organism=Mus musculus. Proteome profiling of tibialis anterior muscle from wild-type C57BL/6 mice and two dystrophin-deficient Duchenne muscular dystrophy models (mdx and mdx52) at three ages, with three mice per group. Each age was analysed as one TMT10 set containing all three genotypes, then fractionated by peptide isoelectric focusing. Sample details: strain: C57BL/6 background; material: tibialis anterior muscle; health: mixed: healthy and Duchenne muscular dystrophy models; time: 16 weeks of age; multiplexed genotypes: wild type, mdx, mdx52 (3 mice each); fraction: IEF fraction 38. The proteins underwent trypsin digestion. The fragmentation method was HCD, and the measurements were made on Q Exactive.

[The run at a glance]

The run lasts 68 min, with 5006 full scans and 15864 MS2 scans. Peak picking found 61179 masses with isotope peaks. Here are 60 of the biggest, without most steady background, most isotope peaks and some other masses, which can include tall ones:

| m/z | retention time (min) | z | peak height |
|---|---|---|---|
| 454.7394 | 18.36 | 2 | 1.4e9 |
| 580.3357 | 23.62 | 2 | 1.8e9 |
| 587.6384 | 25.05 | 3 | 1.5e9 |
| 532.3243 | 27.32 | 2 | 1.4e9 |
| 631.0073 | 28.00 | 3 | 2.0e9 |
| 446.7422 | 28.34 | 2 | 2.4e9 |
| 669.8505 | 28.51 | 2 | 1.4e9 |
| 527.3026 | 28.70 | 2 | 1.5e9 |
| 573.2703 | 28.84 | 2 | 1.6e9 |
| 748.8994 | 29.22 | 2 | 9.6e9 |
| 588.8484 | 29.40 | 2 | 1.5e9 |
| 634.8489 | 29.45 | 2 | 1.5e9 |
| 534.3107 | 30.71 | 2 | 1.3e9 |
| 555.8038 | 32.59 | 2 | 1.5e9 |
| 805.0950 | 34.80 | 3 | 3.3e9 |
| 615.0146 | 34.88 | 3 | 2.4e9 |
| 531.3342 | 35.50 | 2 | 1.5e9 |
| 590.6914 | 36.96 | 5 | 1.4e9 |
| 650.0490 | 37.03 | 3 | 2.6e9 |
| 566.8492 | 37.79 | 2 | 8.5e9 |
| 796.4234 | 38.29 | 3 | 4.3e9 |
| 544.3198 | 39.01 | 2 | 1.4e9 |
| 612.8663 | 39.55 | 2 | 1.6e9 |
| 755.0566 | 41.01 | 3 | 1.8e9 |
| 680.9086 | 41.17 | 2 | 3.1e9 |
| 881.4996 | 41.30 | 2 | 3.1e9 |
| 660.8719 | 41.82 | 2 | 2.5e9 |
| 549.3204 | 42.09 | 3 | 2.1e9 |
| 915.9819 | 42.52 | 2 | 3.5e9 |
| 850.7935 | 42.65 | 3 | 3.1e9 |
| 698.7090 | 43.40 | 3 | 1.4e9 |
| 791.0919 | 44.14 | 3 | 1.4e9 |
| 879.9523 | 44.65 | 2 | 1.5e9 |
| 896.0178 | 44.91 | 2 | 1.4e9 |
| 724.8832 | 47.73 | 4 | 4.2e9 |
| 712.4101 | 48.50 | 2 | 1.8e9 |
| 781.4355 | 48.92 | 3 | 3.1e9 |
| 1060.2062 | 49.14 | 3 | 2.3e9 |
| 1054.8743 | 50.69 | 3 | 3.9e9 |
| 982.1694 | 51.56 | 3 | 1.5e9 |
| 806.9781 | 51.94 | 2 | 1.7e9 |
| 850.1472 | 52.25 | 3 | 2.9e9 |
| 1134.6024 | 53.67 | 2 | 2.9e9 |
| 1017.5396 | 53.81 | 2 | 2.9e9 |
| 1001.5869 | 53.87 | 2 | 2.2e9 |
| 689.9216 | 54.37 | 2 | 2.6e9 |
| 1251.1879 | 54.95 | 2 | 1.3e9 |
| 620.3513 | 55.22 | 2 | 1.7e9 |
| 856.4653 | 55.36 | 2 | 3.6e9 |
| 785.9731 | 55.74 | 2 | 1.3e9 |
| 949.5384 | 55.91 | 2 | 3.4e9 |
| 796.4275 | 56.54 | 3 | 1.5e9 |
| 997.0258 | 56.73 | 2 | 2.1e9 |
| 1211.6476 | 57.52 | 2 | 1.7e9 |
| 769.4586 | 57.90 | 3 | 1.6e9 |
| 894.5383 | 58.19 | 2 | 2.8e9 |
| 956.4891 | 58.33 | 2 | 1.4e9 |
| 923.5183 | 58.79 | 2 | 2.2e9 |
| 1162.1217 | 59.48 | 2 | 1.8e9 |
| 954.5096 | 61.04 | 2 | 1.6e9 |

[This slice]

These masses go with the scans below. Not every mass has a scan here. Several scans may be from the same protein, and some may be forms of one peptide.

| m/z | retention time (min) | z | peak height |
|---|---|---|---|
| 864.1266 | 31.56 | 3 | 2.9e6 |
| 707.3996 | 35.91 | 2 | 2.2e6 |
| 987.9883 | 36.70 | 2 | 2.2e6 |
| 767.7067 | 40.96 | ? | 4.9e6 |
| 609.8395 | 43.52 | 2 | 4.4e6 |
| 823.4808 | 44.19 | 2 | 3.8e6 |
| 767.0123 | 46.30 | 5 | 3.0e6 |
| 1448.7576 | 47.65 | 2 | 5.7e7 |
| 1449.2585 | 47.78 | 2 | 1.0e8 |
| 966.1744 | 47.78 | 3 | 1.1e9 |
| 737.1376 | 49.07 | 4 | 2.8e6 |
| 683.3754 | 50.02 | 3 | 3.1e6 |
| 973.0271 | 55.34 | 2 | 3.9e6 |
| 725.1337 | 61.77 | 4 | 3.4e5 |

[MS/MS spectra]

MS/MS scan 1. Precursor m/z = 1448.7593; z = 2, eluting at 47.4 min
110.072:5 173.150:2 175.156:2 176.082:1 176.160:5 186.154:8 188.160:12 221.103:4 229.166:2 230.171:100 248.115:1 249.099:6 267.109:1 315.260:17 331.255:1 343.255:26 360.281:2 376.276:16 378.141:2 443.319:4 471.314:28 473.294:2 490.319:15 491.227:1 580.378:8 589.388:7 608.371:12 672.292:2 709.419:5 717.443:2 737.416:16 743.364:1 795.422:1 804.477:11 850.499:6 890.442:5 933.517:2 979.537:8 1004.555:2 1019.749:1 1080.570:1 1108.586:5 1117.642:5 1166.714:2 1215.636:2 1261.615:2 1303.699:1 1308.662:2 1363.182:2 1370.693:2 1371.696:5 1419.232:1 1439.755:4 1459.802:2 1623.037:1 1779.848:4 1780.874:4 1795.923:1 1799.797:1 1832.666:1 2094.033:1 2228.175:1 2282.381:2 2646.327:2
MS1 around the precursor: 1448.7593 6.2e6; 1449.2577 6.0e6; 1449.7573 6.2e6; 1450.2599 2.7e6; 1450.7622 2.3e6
Interpreted peaks:
110.072 Imm-H
230.171 tag ion
249.099 int(HE-18)
267.109 int(HE)
315.260 a1
343.255 b1
376.276 y1
443.319 a2
471.314 b2
473.294 y2-17
490.319 y2
580.378 a3
589.388 y3
608.371 b3
709.419 a4
717.443 y4
737.416 b4
804.477 y5
850.499 b5
890.442 b13^2+
933.517 y6
979.537 b6
1004.555 y7
1108.586 b7
1117.642 y8
1215.636 y9-17
1303.699 y10
1308.662 b9
1439.755 prec-18^2+
1459.802 y11
Candidates, best first:
1. [TMT6plex]-IQHELEEAEERADIAESQVNK[TMT6plex], low
2. [TMT6plex]-LQHELEEAEERADIAESQVNK[TMT6plex], low
From: Myosin-4 (Myh4, Q5SX39) (or a close relative)

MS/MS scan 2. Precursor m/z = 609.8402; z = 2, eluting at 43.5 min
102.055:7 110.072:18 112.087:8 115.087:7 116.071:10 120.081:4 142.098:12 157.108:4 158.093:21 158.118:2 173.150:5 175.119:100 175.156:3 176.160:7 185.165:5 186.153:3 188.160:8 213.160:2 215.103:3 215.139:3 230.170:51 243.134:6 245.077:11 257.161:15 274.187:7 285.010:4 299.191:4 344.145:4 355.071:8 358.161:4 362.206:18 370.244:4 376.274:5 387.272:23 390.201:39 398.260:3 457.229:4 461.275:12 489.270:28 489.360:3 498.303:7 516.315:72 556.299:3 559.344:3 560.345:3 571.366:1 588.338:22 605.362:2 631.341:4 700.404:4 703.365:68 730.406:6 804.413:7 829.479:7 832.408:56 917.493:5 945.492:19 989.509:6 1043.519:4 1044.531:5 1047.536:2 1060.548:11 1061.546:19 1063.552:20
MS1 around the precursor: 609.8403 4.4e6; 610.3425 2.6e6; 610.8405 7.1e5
Interpreted peaks:
102.055 Imm-E
112.087 Imm-R-17
157.108 y1-18
158.093 y1-17
175.119 y1
185.165 int(LV-28)
213.160 int(LV)
215.103 int(VD)
215.139 int(EL-28)
230.170 tag ion
243.134 int(EL)
245.077 int(DE)
257.161 y2-17
274.187 y2
344.145 int(VDE)
358.161 int(DEL)
362.206 a1
370.244 y3-17
387.272 y3
390.201 b1
457.229 int(VDEL)
461.275 a2
489.270 b2
498.303 y4-18
516.315 y4
560.345 a3
588.338 b3
631.341 y5
703.365 b4
730.406 y6
804.413 a5
829.479 y7
832.408 b5
917.493 a6
945.492 b6
Candidates, best first:
1. [TMT6plex]-C[Carbamidomethyl]VVDELVR, very high
From: Probable cysteine--tRNA ligase, mitochondrial (Cars2, Q8BYM8)

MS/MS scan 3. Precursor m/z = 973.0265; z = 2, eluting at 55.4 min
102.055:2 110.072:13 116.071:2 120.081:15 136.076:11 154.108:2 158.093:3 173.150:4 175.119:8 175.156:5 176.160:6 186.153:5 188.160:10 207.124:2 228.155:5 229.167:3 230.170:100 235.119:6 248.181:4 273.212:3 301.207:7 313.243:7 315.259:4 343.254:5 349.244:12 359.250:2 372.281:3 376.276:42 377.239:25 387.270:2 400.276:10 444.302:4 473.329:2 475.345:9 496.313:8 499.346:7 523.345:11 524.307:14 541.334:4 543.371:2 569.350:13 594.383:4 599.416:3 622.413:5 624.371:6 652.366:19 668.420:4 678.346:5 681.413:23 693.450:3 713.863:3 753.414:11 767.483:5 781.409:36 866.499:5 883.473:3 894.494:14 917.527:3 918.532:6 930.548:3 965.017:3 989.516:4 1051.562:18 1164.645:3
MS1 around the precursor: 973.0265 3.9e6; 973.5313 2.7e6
Interpreted peaks:
102.055 Imm-E
120.081 Imm-F
230.170 tag ion
349.244 a1
359.250 y1-17
376.276 y1
377.239 b1
496.313 a2
523.345 y2
524.307 b2
594.383 y3
624.371 a3
652.366 b3
681.413 y4
753.414 a4
781.409 b4
866.499 a5
883.473 y6
894.494 b5
1051.562 y8
1164.645 y9
Candidates, best first:
1. [TMT6plex]-FFQELPASDSAFK[TMT6plex], very high
From: Pyridoxal-dependent decarboxylase domain-containing protein 1 (Pdxdc1, Q99K01)

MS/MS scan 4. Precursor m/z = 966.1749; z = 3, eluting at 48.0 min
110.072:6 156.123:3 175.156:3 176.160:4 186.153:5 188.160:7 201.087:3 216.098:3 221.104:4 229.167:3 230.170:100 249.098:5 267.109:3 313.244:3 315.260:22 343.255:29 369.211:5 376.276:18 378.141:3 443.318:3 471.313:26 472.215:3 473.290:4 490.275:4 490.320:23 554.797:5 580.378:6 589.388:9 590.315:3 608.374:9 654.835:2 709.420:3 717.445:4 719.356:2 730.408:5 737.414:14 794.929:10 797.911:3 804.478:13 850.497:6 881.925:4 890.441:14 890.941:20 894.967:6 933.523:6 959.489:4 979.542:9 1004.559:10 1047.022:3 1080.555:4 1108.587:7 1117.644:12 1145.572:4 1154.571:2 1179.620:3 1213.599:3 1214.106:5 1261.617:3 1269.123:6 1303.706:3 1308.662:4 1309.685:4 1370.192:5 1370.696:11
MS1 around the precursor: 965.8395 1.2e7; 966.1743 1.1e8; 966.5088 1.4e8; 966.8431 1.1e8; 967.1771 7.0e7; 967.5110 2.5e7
Interpreted peaks:
110.072 Imm-H
201.087 int(EA)
216.098 int(SQ)
230.170 tag ion
249.098 int(HE-18)
267.109 int(HE)
315.260 a1
343.255 b1
369.211 b4^2+
376.276 y1
443.318 a2
471.313 b2
472.215 int(ERAD)
473.290 y2-17
490.275 b6^2+
490.320 y2
554.797 b7^2+
580.378 a3
589.388 y3
590.315 b8^2+
608.374 b3
654.835 b9^2+
709.420 a4
717.445 y4
719.356 b10^2+
730.408 y11^2+
737.414 b4
794.929 y12^2+
804.478 y5
850.497 b5
881.925 b13-17^2+
890.441 b13^2+
890.941 b13^2+ 13C
894.967 y14^2+
933.523 y6
959.489 y15^2+
979.542 b6
1004.559 y7
1047.022 b16^2+
1080.555 y17^2+
1108.587 b7
1117.644 y8
1145.572 b18-18^2+
1154.571 b18^2+
1179.620 b8
1213.599 y19^2+
1214.106 y19^2+ 13C
1269.123 y20-17^2+
1303.706 y10
1308.662 b9
Candidates, best first:
1. [TMT6plex]-IQHELEEAEERADIAESQVNK[TMT6plex], low
2. [TMT6plex]-LQHELEEAEERADIAESQVNK[TMT6plex], low
From: Myosin-4 (Myh4, Q5SX39) (or a close relative)

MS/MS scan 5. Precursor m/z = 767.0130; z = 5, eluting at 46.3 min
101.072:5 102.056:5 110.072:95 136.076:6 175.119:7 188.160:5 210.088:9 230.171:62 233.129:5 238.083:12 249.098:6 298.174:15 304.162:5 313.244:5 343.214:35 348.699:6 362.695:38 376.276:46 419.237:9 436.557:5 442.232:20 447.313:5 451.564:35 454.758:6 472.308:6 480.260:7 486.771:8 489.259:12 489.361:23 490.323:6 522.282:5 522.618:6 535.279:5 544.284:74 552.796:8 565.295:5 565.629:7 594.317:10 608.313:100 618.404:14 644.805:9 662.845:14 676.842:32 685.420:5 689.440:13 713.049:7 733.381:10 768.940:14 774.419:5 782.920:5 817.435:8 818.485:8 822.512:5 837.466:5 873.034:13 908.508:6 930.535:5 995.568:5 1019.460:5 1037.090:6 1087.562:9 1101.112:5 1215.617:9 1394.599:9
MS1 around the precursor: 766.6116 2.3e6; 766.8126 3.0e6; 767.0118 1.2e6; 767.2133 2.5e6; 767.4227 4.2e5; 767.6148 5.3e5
Interpreted peaks:
101.072 Imm-Q
102.056 Imm-E
110.072 Imm-H
230.171 tag ion
343.214 b4^2+
376.276 y1
442.232 int(LQEA)
451.564 b10^3+
472.308 int(NK[TMT6plex])
486.771 b7^2+
489.259 b11^3+
489.361 y2
522.282 b12^3+
522.618 b12^3+ 13C
535.279 b8-18^2+
544.284 b8^2+
565.295 b13^3+
565.629 b13^3+ 13C
608.313 b9^2+
618.404 y3
676.842 b10^2+
685.420 b4
689.440 y4
733.381 b11^2+
782.920 b12^2+
818.485 y5
822.512 y10^2+
873.034 y11^2+
1087.562 b8
1215.617 b9
Candidates, best first:
1. [TMT6plex]-ARLDSAEDQHLVEM[Oxidation]EDTLNK[TMT6plex]LQEAEIK[TMT6plex] selected as M+2, very high
From: CAP-Gly domain-containing linker protein 1 (Clip1, Q922J3)

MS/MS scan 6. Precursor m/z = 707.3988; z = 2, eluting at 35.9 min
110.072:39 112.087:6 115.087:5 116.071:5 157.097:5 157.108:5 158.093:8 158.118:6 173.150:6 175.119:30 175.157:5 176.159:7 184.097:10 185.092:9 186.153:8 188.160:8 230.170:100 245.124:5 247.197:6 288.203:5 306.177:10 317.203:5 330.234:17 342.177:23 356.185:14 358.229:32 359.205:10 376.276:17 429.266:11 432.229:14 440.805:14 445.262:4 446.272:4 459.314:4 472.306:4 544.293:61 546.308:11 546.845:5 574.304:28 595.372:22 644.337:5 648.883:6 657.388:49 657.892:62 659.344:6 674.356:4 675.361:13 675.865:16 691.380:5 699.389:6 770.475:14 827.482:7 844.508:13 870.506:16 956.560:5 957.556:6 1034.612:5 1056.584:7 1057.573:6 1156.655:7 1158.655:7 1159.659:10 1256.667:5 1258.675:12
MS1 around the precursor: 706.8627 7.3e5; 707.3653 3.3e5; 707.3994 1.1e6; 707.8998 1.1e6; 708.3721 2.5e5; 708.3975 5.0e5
Interpreted peaks:
112.087 Imm-R-17
157.108 y1-18
158.093 y1-17
175.119 y1
230.170 tag ion
245.124 y2-17
330.234 a1
342.177 y3-17
358.229 b1
359.205 y3
429.266 b2
544.293 b3
644.337 y5
827.482 b6
870.506 y7
Candidates, best first:
1. [TMT6plex]-QADIIGK[Succinyl]PSR, high
From: Glycerol-3-phosphate phosphatase (Pgp, Q8CHP8)

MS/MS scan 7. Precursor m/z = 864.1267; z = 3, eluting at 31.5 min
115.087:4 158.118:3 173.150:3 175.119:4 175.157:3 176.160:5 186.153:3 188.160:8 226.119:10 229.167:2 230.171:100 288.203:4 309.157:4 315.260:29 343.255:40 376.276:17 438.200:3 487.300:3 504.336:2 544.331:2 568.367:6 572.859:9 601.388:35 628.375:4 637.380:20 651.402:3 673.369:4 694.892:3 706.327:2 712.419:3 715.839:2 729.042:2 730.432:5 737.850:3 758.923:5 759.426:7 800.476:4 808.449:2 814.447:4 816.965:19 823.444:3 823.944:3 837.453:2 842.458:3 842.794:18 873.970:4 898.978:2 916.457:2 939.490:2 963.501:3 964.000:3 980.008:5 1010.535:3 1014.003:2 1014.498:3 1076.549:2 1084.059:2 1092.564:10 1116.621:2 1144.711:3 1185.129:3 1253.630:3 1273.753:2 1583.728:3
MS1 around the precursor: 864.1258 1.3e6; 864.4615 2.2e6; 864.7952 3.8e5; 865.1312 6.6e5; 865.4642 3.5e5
Interpreted peaks:
226.119 int(PQ)
230.171 tag ion
315.260 a1
343.255 b1
376.276 y1
504.336 y2
544.331 int(EGK[TMT6plex])
568.367 b3
572.859 y6^2+
601.388 y3
628.375 y7-18^2+
637.380 y7^2+
651.402 b4-64
673.369 int(EGK[TMT6plex]E)
694.892 y8^2+
712.419 y4-18
730.432 y4
758.923 y10^2+
759.426 y10^2+ 13C
823.444 y11^2+
823.944 y11^2+ 13C
842.794 prec-64^3+
873.970 y12^2+
1010.535 b7-64
1144.711 y6
1253.630 b10-64
1273.753 y7
Candidates, best first:
1. [TMT6plex]-LPQM[Oxidation]ETEGADEGK[TMT6plex]EPQK[TMT6plex], very high
From: E3 ubiquitin-protein ligase UBR4 (Ubr4, A2AN08)

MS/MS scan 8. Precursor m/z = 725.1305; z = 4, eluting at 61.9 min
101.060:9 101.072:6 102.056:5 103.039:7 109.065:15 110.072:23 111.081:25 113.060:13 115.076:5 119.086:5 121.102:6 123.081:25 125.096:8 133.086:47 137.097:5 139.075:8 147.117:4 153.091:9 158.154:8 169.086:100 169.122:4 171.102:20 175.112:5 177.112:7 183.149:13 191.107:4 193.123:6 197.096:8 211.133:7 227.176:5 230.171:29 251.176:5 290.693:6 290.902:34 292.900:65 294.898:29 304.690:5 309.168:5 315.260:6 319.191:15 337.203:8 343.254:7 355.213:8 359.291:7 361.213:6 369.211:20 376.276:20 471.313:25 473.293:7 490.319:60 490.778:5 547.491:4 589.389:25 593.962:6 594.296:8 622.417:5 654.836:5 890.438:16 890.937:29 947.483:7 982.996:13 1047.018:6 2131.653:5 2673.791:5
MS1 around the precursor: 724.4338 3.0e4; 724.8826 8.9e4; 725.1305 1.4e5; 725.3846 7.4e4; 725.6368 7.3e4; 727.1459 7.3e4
Interpreted peaks:
101.072 Imm-Q
102.056 Imm-E
110.072 Imm-H
230.171 tag ion
304.690 b3^2+
315.260 a1
343.254 b1
369.211 b4^2+
376.276 y1
471.313 b2
473.293 y2-17
490.319 y2
589.389 y3
594.296 b13^3+
654.836 b9^2+
890.937 b13^2+
947.483 b14^2+
982.996 b15^2+
Candidates, best first:
1. [TMT6plex]-IQHELEEAEER[Deamidated]ADIAESQVNK[TMT6plex], very low
2. [TMT6plex]-LQHELEEAEER[Deamidated]ADIAESQVNK[TMT6plex], very low
3. [TMT6plex]-IQHELEEAEERADIAESQ[Deamidated]VNK[TMT6plex], very low
4. [TMT6plex]-IQHELEEAEERADIAESQVNK[TMT6plex] selected as M+1, very low
From: Myosin-4 (Myh4, Q5SX39) (or a close relative), if the peptide is right

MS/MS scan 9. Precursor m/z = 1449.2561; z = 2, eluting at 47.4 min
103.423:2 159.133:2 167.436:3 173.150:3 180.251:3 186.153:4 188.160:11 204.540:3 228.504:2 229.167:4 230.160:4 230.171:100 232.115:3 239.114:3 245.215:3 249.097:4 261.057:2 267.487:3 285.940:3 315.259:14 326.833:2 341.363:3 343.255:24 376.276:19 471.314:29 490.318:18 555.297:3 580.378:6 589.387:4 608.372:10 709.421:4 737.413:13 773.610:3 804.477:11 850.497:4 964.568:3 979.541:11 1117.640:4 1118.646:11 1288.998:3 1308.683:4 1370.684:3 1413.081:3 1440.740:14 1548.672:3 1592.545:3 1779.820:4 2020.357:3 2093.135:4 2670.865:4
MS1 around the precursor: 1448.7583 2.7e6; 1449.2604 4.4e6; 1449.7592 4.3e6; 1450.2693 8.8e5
Interpreted peaks:
230.171 tag ion
315.259 a1
343.255 b1
376.276 y1
471.314 b2
490.318 y2
580.378 a3
589.387 y3
608.372 b3
709.421 a4
737.413 b4
804.477 y5
850.497 b5
979.541 b6
1117.640 y8
1118.646 y8 13C
Candidates, best first:
1. [TMT6plex]-IQHELEEAEERADIAESQVNK[TMT6plex] selected as M+1, low
2. [TMT6plex]-LQHELEEAEERADIAESQVNK[TMT6plex] selected as M+1, low
From: Myosin-4 (Myh4, Q5SX39) (or a close relative)

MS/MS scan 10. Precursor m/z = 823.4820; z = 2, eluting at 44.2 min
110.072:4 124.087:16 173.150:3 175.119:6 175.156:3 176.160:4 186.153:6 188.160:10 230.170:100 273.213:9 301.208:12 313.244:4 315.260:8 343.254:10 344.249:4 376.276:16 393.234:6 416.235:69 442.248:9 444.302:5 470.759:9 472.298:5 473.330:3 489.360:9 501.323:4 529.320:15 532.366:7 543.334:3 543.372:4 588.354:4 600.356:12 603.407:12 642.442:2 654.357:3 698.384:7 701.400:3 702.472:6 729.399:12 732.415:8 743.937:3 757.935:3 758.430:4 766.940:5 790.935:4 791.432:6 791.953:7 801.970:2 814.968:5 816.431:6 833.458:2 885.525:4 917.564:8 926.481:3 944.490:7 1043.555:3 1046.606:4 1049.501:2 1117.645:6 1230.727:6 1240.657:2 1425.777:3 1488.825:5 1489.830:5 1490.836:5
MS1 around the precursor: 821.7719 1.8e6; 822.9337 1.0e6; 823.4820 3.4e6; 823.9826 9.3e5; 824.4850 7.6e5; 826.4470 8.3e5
Interpreted peaks:
230.170 tag ion
273.213 a1
301.208 b1
416.235 b2
489.360 y2
501.323 a3
529.320 b3
600.356 b4
603.407 y3
701.400 a5
702.472 y4
729.399 b5
757.935 b10^2+
758.430 b10^2+ 13C
814.968 prec-17^2+
816.431 b6
917.564 y6
926.481 b7-18
944.490 b7
1043.555 b8
1046.606 y7
1117.645 y8
1230.727 y9
Candidates, best first:
1. [TMT6plex]-ADIAESQVNK[TMT6plex]L, very high
From: Myosin-4 (Myh4, Q5SX39) (or a close relative)

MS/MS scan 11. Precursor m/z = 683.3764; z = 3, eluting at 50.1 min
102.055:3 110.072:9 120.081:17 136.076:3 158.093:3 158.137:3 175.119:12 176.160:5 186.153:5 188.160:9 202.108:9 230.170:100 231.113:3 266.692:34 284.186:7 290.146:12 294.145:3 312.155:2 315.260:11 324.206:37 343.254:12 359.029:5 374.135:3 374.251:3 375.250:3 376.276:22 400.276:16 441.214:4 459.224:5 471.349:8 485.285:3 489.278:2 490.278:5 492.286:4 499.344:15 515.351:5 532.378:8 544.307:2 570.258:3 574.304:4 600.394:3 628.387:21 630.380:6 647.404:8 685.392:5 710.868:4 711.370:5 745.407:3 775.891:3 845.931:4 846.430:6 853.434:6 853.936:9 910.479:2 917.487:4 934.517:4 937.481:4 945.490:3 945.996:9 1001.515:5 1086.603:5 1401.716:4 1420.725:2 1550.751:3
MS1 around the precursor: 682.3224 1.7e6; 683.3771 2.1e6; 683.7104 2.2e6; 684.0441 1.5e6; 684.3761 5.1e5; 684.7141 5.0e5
Interpreted peaks:
102.055 Imm-E
120.081 Imm-F
230.170 tag ion
266.692 y2^2+
315.260 a1
324.206 y3^2+
343.254 b1
374.135 int(EFD[Dehydrated])
376.276 y1
400.276 b2
471.349 a3
499.344 b3
515.351 y2-17
532.378 y2
600.394 a4
628.387 b4
630.380 y3-17
647.404 y3
710.868 y10^2+
711.370 y10^2+ 13C
745.407 y4-17
853.434 y13^2+
853.936 y13^2+ 13C
917.487 y6-17
934.517 y6
1001.515 b7
1401.716 b11
1420.725 y10
Candidates, best first:
1. [TMT6plex]-LGVEFD[Dehydrated]EITADDRK[TMT6plex], moderate
2. [TMT6plex]-LGVEFDE[Dehydrated]ITADDRK[TMT6plex], very low
From: Fatty acid-binding protein, adipocyte (Fabp4, P04117)

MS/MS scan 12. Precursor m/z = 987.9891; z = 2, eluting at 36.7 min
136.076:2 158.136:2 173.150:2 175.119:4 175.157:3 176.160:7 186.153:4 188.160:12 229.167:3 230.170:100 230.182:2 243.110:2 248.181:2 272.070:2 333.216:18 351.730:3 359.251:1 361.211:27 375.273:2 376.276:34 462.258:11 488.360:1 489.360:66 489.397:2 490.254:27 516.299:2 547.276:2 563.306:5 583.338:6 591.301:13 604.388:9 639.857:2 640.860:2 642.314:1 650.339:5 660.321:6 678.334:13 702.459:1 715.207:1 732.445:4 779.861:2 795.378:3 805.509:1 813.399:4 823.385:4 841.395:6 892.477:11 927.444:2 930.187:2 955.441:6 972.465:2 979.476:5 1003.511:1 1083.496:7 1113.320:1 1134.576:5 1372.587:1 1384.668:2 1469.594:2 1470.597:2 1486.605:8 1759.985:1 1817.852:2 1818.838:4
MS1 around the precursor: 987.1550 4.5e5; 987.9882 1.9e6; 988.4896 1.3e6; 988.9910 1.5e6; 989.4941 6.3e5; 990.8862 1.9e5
Interpreted peaks:
136.076 Imm-Y
230.170 tag ion
243.110 int(NQ)
333.216 a1
359.251 y1-17
361.211 b1
376.276 y1
462.258 a2
489.360 y2
490.254 b2
563.306 a3
591.301 b3
604.388 y3
650.339 a4
660.321 b4-18
678.334 b4
732.445 y4
813.399 a5
823.385 b5-18
841.395 b5
892.477 y5
927.444 a6
955.441 b6
979.476 prec-17^2+
1003.511 y6-17
1083.496 b7
1134.576 y7
1384.668 y9
1469.594 b10-17
1470.597 b10-17 13C
1486.605 b10
Candidates, best first:
1. [TMT6plex]-METSYNQC[Carbamidomethyl]QDLK[TMT6plex], very high
From: CAP-Gly domain-containing linker protein 1 (Clip1, Q922J3)

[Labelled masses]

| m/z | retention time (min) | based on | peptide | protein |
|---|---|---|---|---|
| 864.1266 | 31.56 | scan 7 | [TMT6plex]-LPQM[Oxidation]ETEGADEGK[TMT6plex]EPQK[TMT6plex] | Ubr4 |
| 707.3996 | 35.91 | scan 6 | [TMT6plex]-QADIIGK[Succinyl]PSR | Pgp |
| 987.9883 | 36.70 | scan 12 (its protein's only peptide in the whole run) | [TMT6plex]-METSYNQC[Carbamidomethyl]QDLK[TMT6plex] | Clip1 (rests on one peptide) |
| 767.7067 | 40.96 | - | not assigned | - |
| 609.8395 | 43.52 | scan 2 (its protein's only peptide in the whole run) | [TMT6plex]-C[Carbamidomethyl]VVDELVR | Cars2 (rests on one peptide) |
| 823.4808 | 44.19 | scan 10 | [TMT6plex]-ADIAESQVNK[TMT6plex]L | Myh4 (or a close relative) |
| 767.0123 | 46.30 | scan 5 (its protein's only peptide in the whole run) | [TMT6plex]-ARLDSAEDQHLVEM[Oxidation]EDTLNK[TMT6plex]LQEAEIK[TMT6plex] selected as M+2 | Clip1 (rests on one peptide) |
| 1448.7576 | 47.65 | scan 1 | [TMT6plex]-IQHELEEAEERADIAESQVNK[TMT6plex] (I or L uncertain) | Myh4 (or a close relative) |
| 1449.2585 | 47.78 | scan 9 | [TMT6plex]-IQHELEEAEERADIAESQVNK[TMT6plex] selected as M+1 (I or L uncertain) | Myh4 (or a close relative) |
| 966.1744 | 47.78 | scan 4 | [TMT6plex]-IQHELEEAEERADIAESQVNK[TMT6plex] (I or L uncertain) | Myh4 (or a close relative) |
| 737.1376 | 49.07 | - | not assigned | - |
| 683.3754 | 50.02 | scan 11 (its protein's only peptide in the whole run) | [TMT6plex]-LGVEFD[Dehydrated]EITADDRK[TMT6plex] (site uncertain) | Fabp4 (rests on one peptide) |
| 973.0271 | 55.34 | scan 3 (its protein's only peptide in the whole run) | [TMT6plex]-FFQELPASDSAFK[TMT6plex] | Pdxdc1 (rests on one peptide) |
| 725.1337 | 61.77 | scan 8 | [TMT6plex]-IQHELEEAEER[Deamidated]ADIAESQVNK[TMT6plex] (only a guess) | Myh4 (or a close relative), if the peptide is right |

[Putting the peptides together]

- Scans 1, 4, 9 and 10: 2 peptides of Myosin-4 (Myh4, Q5SX39). These scans cover residues 1903-1924 of its 1939 residues. Each could also come from a close relative. Scan 8 may belong here too.
- Scans 5 and 12: 2 peptides of CAP-Gly domain-containing linker protein 1 (Clip1, Q922J3). These scans cover residues 668-694 and 968-979 of its 1391 residues.